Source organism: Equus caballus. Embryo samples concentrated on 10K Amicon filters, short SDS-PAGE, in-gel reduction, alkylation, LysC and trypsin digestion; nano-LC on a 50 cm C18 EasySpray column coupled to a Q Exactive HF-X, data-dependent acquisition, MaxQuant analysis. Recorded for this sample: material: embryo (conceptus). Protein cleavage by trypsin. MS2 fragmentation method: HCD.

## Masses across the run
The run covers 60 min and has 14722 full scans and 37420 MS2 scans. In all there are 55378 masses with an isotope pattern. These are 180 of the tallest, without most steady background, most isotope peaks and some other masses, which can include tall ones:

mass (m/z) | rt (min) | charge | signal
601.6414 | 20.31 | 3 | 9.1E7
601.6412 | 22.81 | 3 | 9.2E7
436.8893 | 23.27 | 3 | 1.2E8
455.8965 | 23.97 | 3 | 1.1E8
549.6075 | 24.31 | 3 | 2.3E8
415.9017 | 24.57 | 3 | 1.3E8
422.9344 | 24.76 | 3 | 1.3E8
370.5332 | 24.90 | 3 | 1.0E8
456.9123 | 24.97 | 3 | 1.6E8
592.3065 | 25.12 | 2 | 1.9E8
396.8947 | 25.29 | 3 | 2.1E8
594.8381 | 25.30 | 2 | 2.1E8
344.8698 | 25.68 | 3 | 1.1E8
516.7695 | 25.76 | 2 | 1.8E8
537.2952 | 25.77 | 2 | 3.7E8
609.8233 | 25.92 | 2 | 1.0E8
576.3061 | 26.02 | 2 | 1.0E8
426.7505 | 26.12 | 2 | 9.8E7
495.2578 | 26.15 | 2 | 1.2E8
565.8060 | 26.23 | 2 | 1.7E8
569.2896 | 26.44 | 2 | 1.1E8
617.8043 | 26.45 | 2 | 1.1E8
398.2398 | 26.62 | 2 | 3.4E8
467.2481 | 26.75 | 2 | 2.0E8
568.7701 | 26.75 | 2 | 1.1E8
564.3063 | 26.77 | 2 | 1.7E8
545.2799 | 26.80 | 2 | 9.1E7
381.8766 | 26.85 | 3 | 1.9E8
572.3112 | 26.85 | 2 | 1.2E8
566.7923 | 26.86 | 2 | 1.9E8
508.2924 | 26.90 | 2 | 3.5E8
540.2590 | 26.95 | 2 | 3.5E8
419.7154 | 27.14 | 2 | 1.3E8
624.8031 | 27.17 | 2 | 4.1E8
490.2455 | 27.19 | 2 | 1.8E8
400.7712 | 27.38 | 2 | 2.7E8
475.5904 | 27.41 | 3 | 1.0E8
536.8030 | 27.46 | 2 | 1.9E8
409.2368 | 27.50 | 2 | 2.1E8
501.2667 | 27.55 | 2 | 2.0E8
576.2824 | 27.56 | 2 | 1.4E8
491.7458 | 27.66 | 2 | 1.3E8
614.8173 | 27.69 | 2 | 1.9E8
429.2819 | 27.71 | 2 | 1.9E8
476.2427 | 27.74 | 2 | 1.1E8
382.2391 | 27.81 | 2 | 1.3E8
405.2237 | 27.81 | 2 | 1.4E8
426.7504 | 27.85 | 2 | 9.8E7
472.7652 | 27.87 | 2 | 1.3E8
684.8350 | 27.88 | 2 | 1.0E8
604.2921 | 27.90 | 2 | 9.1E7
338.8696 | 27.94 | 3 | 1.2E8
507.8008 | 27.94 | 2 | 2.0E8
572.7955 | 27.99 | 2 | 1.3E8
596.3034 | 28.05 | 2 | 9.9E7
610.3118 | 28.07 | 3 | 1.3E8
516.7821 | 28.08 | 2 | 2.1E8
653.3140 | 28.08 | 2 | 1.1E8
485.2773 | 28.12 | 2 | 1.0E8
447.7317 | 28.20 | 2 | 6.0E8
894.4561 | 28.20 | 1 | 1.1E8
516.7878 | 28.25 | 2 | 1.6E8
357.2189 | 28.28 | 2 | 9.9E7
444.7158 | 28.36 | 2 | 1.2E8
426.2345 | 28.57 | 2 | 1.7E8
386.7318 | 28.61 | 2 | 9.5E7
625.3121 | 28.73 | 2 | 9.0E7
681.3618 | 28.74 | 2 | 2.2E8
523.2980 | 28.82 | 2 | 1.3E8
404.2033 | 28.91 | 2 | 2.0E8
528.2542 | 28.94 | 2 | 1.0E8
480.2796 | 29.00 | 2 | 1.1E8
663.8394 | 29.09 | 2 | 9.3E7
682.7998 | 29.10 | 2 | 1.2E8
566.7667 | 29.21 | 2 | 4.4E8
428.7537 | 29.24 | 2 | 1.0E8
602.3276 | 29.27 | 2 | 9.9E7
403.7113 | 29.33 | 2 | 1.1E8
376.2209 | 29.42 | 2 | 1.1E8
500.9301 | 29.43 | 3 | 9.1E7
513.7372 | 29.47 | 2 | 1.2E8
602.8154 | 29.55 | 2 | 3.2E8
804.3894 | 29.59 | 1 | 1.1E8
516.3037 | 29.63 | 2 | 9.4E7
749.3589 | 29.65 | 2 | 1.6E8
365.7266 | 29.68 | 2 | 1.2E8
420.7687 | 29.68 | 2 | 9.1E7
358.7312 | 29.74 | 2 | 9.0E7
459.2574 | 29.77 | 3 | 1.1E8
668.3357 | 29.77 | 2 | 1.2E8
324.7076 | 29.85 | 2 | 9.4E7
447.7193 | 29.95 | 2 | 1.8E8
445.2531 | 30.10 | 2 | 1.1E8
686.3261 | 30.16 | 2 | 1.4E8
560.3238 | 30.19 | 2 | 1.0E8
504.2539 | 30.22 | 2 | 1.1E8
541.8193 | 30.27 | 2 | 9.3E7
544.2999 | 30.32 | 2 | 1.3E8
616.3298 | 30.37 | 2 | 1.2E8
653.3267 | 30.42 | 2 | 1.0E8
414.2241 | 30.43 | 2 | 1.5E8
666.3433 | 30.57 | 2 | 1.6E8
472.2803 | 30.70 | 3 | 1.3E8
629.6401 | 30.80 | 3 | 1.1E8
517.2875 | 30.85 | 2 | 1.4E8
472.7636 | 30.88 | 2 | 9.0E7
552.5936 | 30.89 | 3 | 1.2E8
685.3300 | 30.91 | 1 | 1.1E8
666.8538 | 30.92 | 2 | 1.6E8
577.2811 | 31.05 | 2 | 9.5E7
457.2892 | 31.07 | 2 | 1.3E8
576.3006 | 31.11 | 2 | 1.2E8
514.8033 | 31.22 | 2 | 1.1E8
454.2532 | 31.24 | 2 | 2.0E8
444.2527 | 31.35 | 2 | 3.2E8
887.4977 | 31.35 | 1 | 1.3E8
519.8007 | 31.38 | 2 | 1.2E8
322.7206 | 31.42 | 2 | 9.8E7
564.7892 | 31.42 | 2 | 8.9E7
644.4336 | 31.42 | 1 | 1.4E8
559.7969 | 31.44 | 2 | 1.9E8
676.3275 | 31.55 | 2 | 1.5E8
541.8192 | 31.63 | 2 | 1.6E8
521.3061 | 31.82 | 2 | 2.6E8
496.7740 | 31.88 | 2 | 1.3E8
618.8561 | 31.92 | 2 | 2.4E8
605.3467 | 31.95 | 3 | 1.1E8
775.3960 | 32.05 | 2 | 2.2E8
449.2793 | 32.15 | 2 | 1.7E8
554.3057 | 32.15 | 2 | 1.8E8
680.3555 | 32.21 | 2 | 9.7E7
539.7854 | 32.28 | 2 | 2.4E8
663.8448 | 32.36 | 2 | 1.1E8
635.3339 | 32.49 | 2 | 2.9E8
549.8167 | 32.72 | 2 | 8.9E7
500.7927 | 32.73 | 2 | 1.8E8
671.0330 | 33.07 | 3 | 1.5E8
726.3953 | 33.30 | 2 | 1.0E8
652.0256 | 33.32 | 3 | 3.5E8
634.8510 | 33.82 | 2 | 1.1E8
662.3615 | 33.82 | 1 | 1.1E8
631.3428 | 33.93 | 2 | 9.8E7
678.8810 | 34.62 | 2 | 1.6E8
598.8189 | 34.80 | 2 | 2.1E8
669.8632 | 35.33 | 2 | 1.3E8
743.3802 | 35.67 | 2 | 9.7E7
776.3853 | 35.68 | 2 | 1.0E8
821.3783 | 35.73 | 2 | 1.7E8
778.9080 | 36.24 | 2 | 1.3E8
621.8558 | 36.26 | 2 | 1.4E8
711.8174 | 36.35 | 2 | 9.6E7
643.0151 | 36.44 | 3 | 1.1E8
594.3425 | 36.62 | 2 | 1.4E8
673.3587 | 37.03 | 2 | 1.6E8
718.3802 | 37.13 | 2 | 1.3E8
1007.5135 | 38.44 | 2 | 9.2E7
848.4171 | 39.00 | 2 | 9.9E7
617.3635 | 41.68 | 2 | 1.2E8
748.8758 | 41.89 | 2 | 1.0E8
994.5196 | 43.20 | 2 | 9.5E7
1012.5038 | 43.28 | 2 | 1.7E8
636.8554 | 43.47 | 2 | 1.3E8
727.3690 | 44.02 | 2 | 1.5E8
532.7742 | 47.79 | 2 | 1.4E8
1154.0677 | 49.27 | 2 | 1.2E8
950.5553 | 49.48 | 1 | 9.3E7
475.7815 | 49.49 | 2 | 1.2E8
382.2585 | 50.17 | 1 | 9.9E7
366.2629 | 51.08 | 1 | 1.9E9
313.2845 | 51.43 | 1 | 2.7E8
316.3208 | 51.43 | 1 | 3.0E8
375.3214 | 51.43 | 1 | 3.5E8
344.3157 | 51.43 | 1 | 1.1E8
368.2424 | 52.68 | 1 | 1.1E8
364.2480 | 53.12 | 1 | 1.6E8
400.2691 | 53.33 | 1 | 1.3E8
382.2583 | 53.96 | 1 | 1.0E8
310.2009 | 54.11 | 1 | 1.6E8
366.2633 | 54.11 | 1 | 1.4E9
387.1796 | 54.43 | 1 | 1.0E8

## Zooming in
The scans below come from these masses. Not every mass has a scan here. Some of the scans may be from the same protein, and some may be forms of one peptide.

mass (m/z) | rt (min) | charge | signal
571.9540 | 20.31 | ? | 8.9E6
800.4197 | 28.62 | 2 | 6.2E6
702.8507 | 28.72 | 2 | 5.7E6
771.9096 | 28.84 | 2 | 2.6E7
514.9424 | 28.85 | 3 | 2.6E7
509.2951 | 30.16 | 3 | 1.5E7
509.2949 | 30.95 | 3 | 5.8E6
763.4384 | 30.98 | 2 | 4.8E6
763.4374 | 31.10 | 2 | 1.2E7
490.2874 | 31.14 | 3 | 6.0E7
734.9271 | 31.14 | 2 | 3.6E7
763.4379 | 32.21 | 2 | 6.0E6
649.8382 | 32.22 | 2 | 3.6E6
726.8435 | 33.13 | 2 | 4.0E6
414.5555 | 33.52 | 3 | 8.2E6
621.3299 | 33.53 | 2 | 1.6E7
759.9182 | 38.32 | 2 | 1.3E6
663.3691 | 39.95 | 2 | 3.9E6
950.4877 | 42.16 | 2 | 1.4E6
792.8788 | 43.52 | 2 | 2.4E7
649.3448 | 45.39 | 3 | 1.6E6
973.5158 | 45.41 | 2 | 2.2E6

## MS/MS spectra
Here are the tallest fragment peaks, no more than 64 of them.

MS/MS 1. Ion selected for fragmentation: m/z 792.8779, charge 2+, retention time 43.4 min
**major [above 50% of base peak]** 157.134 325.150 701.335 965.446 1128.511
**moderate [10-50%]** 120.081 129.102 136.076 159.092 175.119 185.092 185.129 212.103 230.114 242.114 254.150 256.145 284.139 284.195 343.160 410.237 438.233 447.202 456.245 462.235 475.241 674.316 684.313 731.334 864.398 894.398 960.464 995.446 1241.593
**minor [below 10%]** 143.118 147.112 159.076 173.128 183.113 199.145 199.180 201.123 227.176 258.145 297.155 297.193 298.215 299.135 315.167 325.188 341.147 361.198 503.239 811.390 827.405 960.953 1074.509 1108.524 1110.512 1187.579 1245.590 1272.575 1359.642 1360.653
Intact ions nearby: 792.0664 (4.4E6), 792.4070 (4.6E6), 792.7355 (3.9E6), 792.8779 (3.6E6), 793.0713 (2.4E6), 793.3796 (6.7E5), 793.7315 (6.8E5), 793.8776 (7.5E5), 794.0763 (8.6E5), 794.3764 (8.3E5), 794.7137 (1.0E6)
Peptide call: (carb)-AAGTLYTYPENWR
Probability: 70%
Source protein: Elongation factor 1-gamma (EEF1G, A2Q127), if the peptide is right
Assigned peaks:
136.076	imm Y
159.092	imm W
175.119	y1
212.103	AGT-H2O internal
230.114	AGT internal
341.147	PEN internal
361.198	y2
475.241	y3
684.313	y5-NH3
701.335	y5
864.398	y6
965.446	y7
1110.512	b10
1128.511	y8
1241.593	y9

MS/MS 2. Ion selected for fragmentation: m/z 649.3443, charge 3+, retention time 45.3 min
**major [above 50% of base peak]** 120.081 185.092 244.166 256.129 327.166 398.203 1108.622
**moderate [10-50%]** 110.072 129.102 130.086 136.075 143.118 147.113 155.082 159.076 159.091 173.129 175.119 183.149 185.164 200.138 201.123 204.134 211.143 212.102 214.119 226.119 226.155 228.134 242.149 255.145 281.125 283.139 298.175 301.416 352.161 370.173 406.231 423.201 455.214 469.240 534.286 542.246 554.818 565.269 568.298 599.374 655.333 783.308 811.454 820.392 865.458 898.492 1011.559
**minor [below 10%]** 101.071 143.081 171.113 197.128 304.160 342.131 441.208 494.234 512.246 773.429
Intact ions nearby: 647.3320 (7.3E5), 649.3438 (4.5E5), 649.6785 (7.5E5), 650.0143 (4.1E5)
Peptide call: (ac)-AAAAAASGPGAPLSPDELLPK
Probability: 99%
Source protein: Mitochondrial import receptor subunit TOM22 homolog (TOMM22, A0A3Q2LEX1)
Assigned peaks:
129.102	y1-H2O
130.086	y1-NH3
143.081	AA internal
147.113	y1
155.082	GP internal
159.076	AS internal
173.129	LS-CO internal
183.149	PL-CO internal
185.092	b2
201.123	LS internal
211.143	PL internal
212.102	GPG internal
214.119	AAA internal
226.119	PGA internal
226.155	y2-H2O
228.134	a3
244.166	y2
256.129	b3
283.139	GPGA internal
298.175	PLS internal
327.166	b4
342.131	PDE internal
398.203	b5
406.231	y7++
455.214	PDEL internal
469.240	b6
554.818	y10++
568.298	PDELL internal
599.374	y5
811.454	y7
820.392	b11-H2O
898.492	y8
1108.622	y10

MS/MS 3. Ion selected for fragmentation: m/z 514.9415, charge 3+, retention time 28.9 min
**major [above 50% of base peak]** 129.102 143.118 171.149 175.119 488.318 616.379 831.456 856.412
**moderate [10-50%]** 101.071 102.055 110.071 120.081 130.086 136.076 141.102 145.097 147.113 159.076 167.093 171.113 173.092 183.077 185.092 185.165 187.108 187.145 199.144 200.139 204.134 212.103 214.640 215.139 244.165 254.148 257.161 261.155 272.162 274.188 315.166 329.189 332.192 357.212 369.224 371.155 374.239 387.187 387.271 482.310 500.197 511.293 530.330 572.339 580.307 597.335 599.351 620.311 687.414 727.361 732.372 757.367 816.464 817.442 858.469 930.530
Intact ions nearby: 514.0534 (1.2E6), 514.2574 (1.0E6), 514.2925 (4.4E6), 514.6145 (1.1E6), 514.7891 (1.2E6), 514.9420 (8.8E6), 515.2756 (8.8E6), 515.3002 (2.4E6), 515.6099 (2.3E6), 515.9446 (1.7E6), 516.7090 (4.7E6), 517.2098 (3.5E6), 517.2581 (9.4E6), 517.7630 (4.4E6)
Peptide call: KLDPGSEEAQTLVR
Probability: 99%
Source protein: Elongation factor 1-gamma (EEF1G, A2Q127)
Assigned peaks:
101.071	imm Q
102.055	imm E
175.119	y1
257.161	y2-NH3
274.188	y2
357.212	b3
371.155	PGSE internal
387.271	y3
488.318	y4
500.197	PGSEE internal
511.293	b5
580.307	b6-H2O
599.351	y5-NH3
616.379	y5
687.414	y6
727.361	b7
816.464	y7
856.412	b8
Probable co-eluting peptide: TAVC(cam)DIPPR (2+), giving b2 173.092, b3 272.162, y3 369.224, y4 482.310, y5 597.335, y6 757.367

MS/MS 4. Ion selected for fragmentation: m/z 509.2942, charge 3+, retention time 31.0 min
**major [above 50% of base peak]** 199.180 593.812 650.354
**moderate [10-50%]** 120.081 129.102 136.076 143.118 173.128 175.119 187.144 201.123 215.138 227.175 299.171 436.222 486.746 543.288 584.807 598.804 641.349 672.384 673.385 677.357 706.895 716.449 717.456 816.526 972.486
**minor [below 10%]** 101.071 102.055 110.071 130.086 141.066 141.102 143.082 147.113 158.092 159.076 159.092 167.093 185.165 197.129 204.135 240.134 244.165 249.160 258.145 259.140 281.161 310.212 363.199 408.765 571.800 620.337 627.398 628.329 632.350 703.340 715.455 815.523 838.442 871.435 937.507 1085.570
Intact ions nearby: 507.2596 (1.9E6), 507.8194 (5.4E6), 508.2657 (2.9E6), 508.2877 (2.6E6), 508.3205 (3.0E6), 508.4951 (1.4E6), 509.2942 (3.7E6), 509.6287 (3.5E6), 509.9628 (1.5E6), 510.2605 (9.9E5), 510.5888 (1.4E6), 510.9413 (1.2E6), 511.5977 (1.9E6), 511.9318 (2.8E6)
Peptide call: LILTLTH(cam)GSAVSTR
Probability: 90%
Source protein: Heart-type fatty acid-binding protein (FABP3, Q9XSI5)
Assigned peaks:
110.071	imm H
141.066	SA-H2O internal
158.092	y1-NH3
159.076	SA internal
175.119	y1
187.144	LT-CO internal
197.129	LT-H2O internal
199.180	a2
215.138	LT internal
227.175	b2
240.134	SAV-H2O internal
258.145	SAV internal
259.140	y2-NH3
363.199	y3
436.222	y8++
486.746	y9++
543.288	y10++
584.807	y11-H2O++
593.812	y11++
620.337	y6
641.349	y12-H2O++
650.354	y12++
677.357	y7
706.895	y13++
871.435	y8
972.486	y9
1085.570	y10

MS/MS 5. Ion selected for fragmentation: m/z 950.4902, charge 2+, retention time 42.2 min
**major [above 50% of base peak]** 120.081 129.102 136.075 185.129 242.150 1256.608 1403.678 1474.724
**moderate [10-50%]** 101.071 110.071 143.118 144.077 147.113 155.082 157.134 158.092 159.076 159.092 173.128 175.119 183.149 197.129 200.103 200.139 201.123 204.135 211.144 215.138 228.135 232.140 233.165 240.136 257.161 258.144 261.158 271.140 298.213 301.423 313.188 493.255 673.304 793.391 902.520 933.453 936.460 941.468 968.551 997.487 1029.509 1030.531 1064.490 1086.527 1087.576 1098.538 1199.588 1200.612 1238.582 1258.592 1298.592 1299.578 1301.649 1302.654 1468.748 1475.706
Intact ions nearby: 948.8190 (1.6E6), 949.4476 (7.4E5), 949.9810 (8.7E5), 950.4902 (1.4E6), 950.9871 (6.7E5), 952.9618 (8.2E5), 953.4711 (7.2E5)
Peptide call: ALLQAFGTTGFQATNFGR
Probability: 99%
Source protein: Deoxyhypusine synthase (DHPS, F6WSN9)
Assigned peaks:
101.071	imm Q
120.081	imm F
157.134	a2
158.092	y1-NH3
175.119	y1
185.129	b2
232.140	y2
298.213	b3
313.188	LQA internal
493.255	y4
793.391	y7
997.487	y9
1098.538	y10
1199.588	y11
1238.582	y12-H2O
1256.608	y12
1403.678	y13
1474.724	y14

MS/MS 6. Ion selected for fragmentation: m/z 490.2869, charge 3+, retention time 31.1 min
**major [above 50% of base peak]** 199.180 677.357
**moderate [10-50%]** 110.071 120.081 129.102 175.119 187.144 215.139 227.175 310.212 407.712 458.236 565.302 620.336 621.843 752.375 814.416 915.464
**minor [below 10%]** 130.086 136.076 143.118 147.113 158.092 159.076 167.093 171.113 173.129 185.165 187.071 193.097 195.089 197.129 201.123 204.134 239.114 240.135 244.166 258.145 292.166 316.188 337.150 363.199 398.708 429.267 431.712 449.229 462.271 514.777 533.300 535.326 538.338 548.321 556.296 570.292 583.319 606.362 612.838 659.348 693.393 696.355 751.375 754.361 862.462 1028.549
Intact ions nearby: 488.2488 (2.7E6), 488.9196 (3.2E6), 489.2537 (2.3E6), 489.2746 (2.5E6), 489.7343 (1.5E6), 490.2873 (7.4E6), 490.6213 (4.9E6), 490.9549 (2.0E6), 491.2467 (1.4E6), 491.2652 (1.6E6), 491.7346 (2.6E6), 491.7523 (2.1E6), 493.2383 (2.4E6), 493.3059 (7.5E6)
Compared with scan 4, this peptide measures about 57.02 Da lighter. The peaks in common include scan 4's b2, y1, y3, y6 and y7. Shifted by that mass, divided by the ion's charge: that scan's y8 to 814.416, y8++ to 407.712, y9 to 915.464, y9++ to 458.236, y10 to 1028.549.
Peptide call: LILTLTHGSAVSTR
Probability: 99%
Source protein: Heart-type fatty acid-binding protein (FABP3, Q9XSI5)
Assigned peaks:
110.071	imm H
143.118	AV-CO internal
158.092	y1-NH3
159.076	SA internal
167.093	HG-CO internal
171.113	AV internal
175.119	y1
187.144	LT-CO internal
195.089	HG internal
197.129	LT-H2O internal
199.180	a2
215.139	LT internal
227.175	b2
239.114	TH internal
240.135	SAV-H2O internal
258.145	SAV internal
316.188	TLT internal
363.199	y3
398.708	y8-H2O++
407.712	y8++
449.229	y9-H2O++
458.236	y9++
462.271	y4
514.777	y10++
533.300	y5
556.296	y11-H2O++
565.302	y11++
612.838	y12-H2O++
620.336	y6
621.843	y12++
659.348	y7-H2O
677.357	y7
814.416	y8
915.464	y9
1028.549	y10

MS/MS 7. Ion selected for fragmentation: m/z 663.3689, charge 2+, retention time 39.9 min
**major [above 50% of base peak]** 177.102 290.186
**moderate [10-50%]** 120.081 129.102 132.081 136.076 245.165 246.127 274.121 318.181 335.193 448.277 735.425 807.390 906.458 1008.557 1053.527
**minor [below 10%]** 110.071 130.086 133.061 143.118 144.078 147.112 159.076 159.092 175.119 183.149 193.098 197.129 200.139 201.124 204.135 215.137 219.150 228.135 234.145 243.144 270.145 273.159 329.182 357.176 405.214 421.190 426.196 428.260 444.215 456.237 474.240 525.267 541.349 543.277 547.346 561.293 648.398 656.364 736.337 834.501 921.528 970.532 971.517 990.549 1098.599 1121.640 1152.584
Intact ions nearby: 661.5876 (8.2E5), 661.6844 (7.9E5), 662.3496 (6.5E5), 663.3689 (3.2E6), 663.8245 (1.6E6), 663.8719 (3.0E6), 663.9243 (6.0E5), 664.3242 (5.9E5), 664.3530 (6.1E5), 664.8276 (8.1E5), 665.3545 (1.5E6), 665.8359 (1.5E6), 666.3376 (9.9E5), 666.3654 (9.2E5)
Peptide call: (cam)-FLSSVSTVLTSK
Probability: 85%
Source protein: Hemoglobin subunit alpha (HBA, P01958) (or a close relative)
Assigned peaks:
120.081	imm F
129.102	y1-H2O
130.086	y1-NH3
147.112	y1
177.102	a1
197.129	LT-H2O internal
201.124	LS internal
215.137	LT internal
234.145	y2
290.186	a2
318.181	b2
335.193	y3
405.214	b3
448.277	y4
474.240	b4-H2O
547.346	y5
648.398	y6
735.425	y7
834.501	y8
921.528	y9
990.549	y10-H2O
1008.557	y10
1121.640	y11

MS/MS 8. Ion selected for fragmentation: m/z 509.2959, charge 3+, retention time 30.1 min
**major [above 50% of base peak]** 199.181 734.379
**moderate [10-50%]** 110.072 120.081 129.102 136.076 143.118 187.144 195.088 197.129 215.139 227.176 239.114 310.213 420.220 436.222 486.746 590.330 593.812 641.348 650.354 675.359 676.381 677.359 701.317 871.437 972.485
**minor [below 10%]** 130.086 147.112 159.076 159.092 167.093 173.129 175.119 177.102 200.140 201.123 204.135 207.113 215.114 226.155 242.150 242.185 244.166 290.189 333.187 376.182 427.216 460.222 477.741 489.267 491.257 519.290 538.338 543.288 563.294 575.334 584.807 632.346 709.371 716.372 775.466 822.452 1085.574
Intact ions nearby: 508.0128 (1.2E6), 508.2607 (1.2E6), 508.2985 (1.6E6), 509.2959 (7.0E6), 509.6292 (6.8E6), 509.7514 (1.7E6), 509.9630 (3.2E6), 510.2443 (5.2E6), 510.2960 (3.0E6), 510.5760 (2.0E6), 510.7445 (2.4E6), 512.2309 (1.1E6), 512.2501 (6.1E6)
Peptide call: not identified

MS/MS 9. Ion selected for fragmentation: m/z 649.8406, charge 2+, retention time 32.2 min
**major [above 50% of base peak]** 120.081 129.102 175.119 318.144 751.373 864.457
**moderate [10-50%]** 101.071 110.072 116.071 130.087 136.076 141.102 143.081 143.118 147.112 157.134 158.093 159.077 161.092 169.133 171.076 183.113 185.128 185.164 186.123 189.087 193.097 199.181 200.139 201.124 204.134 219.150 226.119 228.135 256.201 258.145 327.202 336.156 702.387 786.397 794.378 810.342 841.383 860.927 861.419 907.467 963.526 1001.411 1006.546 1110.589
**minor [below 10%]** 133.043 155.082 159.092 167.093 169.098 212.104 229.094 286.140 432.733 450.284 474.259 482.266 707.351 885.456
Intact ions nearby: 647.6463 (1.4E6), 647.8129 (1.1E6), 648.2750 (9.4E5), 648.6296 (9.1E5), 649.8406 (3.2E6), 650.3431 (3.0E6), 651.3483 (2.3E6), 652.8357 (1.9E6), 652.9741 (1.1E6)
Peptide call: STFVLD(cam)EFKR
Probability: 40%
Close rivals: STFVLDE(cam)FKR (35%)
Source protein: Elongation factor 1-gamma (EEF1G, A2Q127), if the peptide is right
Assigned peaks for the leading candidate:
120.081	imm F
158.093	y1-NH3
161.092	a2
171.076	b2-H2O
175.119	y1
189.087	b2
258.145	LD(cam)-CO internal
286.140	LD(cam) internal
318.144	b3-H2O
336.156	b3
432.733	y6++
450.284	y3
482.266	y7++
751.373	y5
864.457	y6
963.526	y7
1110.589	y8

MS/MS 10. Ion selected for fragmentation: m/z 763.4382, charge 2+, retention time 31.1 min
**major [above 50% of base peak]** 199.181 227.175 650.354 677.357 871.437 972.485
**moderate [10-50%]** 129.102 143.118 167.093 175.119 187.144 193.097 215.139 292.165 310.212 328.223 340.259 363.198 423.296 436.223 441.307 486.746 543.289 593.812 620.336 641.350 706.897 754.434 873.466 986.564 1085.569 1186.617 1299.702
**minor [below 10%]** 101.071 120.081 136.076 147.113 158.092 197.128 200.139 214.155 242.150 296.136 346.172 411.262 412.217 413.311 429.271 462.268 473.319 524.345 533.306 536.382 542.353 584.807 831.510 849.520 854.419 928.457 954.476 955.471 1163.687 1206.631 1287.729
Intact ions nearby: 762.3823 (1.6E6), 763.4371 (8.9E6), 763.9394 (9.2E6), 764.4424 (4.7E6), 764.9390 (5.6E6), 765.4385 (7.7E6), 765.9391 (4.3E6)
The same neutral mass as scan 4, at another charge and at about the same time. Shared peaks include scan 4's y8++, y9, y9++, y10, y10++, y11++, y12++ and y13++.
Peptide call: LILTLTH(cam)GSAVSTR
Probability: 90%
Source protein: Heart-type fatty acid-binding protein (FABP3, Q9XSI5)
Assigned peaks:
158.092	y1-NH3
175.119	y1
187.144	LT-CO internal
197.128	LT-H2O internal
199.181	a2
215.139	LT internal
227.175	b2
296.136	TH(cam) internal
310.212	ILT-H2O internal
328.223	ILT internal
340.259	b3
346.172	y3-NH3
363.198	y3
413.311	a4
423.296	b4-H2O
429.271	LTLT internal
436.223	y8++
441.307	b4
462.268	y4
486.746	y9++
533.306	y5
536.382	b5-H2O
543.289	y10++
584.807	y11-H2O++
593.812	y11++
620.336	y6
641.350	y12-H2O++
650.354	y12++
677.357	y7
706.897	y13++
754.434	prec-H2O++
831.510	b7-H2O
849.520	b7
854.419	y8-NH3
871.437	y8
954.476	y9-H2O
972.485	y9
1085.569	y10
1163.687	b11
1186.617	y11
1299.702	y12

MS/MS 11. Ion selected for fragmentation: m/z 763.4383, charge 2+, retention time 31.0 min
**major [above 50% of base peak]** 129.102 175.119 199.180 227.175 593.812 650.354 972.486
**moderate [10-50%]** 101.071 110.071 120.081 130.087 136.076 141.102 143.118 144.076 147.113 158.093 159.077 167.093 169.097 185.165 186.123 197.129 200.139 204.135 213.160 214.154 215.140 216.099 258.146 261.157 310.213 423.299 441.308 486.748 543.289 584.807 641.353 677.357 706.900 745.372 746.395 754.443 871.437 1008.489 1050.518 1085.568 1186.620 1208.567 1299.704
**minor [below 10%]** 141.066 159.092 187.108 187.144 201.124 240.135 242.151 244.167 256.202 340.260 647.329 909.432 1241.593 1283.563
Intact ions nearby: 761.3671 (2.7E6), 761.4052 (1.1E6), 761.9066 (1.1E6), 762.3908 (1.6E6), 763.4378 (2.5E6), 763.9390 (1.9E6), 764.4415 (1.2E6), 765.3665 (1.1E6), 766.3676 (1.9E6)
Same precursor as scan 10 and at about the same time. Recurring here: that scan's y9++, y10, y10++, y11, y11++, y12, y12++ and y13++.
Peptide call: LILTLTH(cam)GSAVSTR
Probability: 70%
Source protein: Heart-type fatty acid-binding protein (FABP3, Q9XSI5), if the peptide is right
Assigned peaks:
110.071	imm H
141.066	SA-H2O internal
158.093	y1-NH3
159.077	SA internal
169.097	VS-H2O internal
175.119	y1
187.108	VS internal
187.144	LT-CO internal
197.129	LT-H2O internal
199.180	a2
215.140	LT internal
216.099	GSA internal
227.175	b2
240.135	SAV-H2O internal
258.146	SAV internal
340.260	b3
423.299	b4-H2O
441.308	b4
486.748	y9++
543.289	y10++
584.807	y11-H2O++
593.812	y11++
641.353	y12-H2O++
650.354	y12++
677.357	y7
706.900	y13++
871.437	y8
972.486	y9
1085.568	y10
1186.620	y11
1299.704	y12

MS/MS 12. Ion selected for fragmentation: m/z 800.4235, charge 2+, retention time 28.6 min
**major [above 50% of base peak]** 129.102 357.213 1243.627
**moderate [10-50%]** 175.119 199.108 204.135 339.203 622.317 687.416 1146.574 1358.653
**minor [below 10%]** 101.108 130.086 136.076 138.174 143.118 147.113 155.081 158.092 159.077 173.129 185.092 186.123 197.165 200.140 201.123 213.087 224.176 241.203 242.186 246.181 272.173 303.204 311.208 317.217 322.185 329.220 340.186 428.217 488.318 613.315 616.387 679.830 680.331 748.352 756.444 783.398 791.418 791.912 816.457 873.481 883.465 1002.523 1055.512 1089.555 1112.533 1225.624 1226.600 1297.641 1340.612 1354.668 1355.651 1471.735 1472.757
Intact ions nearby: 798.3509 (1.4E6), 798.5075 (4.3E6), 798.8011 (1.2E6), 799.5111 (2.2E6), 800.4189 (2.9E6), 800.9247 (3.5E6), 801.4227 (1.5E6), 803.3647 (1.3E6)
Peptide call: KLDPGSE(cam)EAQTLVR
Probability: 40%
Close rivals: KLDPGSEE(cam)AQTLVR (35%)
Source protein: Elongation factor 1-gamma (EEF1G, A2Q127), if the peptide is right
Assigned peaks for the leading candidate:
101.108	a1
155.081	PG internal
158.092	y1-NH3
175.119	y1
185.092	DP-CO internal
213.087	DP internal
224.176	b2-H2O
242.186	b2
329.220	a3
339.203	b3-H2O
340.186	b3-NH3
357.213	b3
488.318	y4
613.315	y11-H2O++
622.317	y11++
679.830	y12++
680.331	y12++ 13C
687.416	y6
791.418	prec-H2O++
791.912	prec-NH3++
816.457	y7
1002.523	y8
1089.555	y9
1112.533	b10
1146.574	y10
1225.624	y11-H2O
1226.600	y11-NH3
1243.627	y11
1358.653	y12
1471.735	y13

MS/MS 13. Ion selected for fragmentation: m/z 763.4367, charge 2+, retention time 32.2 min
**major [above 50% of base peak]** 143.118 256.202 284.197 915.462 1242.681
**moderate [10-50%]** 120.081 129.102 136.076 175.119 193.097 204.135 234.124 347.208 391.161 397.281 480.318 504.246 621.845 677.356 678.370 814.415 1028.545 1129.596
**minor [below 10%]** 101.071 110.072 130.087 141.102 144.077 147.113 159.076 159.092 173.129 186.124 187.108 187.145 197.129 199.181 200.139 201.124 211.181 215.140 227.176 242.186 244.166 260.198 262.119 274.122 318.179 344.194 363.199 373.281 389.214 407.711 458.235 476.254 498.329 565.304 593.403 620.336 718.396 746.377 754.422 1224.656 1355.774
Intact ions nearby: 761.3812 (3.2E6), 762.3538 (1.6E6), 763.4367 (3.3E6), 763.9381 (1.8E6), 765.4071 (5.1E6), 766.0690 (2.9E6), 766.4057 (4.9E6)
The same neutral mass as scan 4, at another charge. A modification may sit on another residue here, which would move the fragments between the two sites. Shared peaks include that scan's y1, y3, y6 and y7.
Peptide call: (cam)-LILTLTHGSAVSTR
Probability: 80%
Source protein: Heart-type fatty acid-binding protein (FABP3, Q9XSI5), if the peptide is right
Assigned peaks:
110.072	imm H
143.118	a1
159.076	SA internal
175.119	y1
187.108	VS internal
187.145	LT-CO internal
197.129	LT-H2O internal
199.181	IL-CO internal
215.140	LT internal
227.176	IL internal
256.202	a2
284.197	b2
363.199	y3
397.281	b3
407.711	y8++
458.235	y9++
480.318	b4-H2O
498.329	b4
565.304	y11++
593.403	b5-H2O
620.336	y6
621.845	y12++
677.356	y7
814.415	y8
915.462	y9
1028.545	y10
1129.596	y11
1242.681	y12
1355.774	y13

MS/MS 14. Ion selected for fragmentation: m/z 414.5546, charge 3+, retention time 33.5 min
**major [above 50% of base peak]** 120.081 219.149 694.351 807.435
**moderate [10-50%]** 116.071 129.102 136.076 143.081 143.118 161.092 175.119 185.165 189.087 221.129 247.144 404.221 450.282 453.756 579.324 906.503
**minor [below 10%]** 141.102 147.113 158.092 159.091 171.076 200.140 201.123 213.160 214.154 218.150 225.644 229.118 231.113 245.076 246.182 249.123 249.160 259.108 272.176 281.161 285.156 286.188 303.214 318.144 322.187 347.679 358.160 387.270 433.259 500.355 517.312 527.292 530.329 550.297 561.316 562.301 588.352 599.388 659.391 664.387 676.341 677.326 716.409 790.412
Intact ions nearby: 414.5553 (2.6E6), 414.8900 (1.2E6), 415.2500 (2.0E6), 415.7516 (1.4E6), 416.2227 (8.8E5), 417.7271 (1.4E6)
Peptide call: STFVLDEFKR
Probability: 99%
Source protein: Elongation factor 1-gamma (EEF1G, A2Q127)
Assigned peaks:
120.081	imm F
158.092	y1-NH3
161.092	a2
171.076	b2-H2O
175.119	y1
185.165	VL-CO internal
189.087	b2
201.123	LD-CO internal
213.160	VL internal
219.149	FV-CO internal
221.129	TF-CO internal
225.644	y3++
229.118	LD internal
231.113	TF-H2O internal
245.076	DE internal
247.144	FV internal
249.123	TF internal
281.161	y4-H2O++
286.188	y2-NH3
303.214	y2
318.144	b3-H2O
347.679	y5++
358.160	LDE internal
404.221	y6++
433.259	y3-NH3
450.282	y3
453.756	y7++
527.292	y8++
561.316	y4-H2O
562.301	y4-NH3
579.324	y4
676.341	y5-H2O
677.326	y5-NH3
694.351	y5
790.412	y6-NH3
807.435	y6
906.503	y7

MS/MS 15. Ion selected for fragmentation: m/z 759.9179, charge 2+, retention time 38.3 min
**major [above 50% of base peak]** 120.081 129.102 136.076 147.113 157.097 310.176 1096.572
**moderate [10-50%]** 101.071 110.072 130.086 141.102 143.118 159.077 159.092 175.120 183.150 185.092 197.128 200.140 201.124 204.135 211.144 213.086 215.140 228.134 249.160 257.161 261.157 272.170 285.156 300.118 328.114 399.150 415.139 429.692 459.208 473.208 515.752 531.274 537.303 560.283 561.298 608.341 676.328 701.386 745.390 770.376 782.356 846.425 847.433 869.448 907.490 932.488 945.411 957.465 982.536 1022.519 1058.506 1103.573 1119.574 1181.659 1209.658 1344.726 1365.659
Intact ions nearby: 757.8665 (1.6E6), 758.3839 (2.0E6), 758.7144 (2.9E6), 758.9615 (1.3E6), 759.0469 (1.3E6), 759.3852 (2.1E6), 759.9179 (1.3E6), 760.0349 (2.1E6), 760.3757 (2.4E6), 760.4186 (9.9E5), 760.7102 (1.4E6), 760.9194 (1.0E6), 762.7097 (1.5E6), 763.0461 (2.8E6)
Peptide call: (ac)-ANSLRGEVLNLYK
Probability: 85%
Source protein: Electron transfer flavoprotein regulatory factor 1 (ETFRF1, F7AB18)
Assigned peaks:
129.102	y1-H2O
130.086	y1-NH3
136.076	imm Y
147.113	y1
310.176	y2
537.303	y4
770.376	b7
869.448	b8
982.536	b9
1096.572	b10
1181.659	a11
1209.658	b11

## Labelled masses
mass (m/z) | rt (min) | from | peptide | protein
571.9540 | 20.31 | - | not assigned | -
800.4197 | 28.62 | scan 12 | KLDPGSE(cam)EAQTLVR (only a guess) | EEF1G, if the peptide is right
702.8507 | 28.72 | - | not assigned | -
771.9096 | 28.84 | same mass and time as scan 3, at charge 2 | KLDPGSEEAQTLVR | EEF1G
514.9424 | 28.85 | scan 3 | KLDPGSEEAQTLVR | EEF1G
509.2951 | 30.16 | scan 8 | not assigned | -
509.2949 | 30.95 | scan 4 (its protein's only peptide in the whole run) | LILTLTH(cam)GSAVSTR | FABP3 (rests on one peptide)
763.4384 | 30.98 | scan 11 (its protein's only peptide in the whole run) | LILTLTH(cam)GSAVSTR (uncertain) | FABP3, if the peptide is right (rests on one peptide)
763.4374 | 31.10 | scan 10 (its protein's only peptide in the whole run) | LILTLTH(cam)GSAVSTR | FABP3 (rests on one peptide)
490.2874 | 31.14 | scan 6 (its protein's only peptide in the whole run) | LILTLTHGSAVSTR | FABP3 (rests on one peptide)
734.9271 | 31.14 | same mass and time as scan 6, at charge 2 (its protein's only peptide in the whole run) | LILTLTHGSAVSTR | FABP3 (rests on one peptide)
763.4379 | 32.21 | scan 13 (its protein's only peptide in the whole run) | (cam)-LILTLTHGSAVSTR (uncertain) | FABP3, if the peptide is right (rests on one peptide)
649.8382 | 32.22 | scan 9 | STFVLD(cam)EFKR (only a guess) | EEF1G, if the peptide is right
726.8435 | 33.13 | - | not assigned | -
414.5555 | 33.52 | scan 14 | STFVLDEFKR | EEF1G
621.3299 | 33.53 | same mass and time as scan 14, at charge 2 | STFVLDEFKR | EEF1G
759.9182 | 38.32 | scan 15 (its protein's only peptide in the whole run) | (ac)-ANSLRGEVLNLYK | ETFRF1 (rests on one peptide)
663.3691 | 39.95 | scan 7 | (cam)-FLSSVSTVLTSK | HBA (or a close relative)
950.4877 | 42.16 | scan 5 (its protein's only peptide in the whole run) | ALLQAFGTTGFQATNFGR | DHPS (rests on one peptide)
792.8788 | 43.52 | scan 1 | (carb)-AAGTLYTYPENWR (uncertain) | EEF1G, if the peptide is right
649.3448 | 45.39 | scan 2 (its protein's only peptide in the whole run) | (ac)-AAAAAASGPGAPLSPDELLPK | TOMM22 (rests on one peptide)
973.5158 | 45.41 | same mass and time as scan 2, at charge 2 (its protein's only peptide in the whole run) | (ac)-AAAAAASGPGAPLSPDELLPK | TOMM22 (rests on one peptide)

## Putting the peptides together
- Scans 3 and 14: 2 peptides of Elongation factor 1-gamma (EEF1G, A2Q127). These scans cover residues 286-295 and 401-414 of its 437 residues. Scans 1, 9 and 12 may belong here too.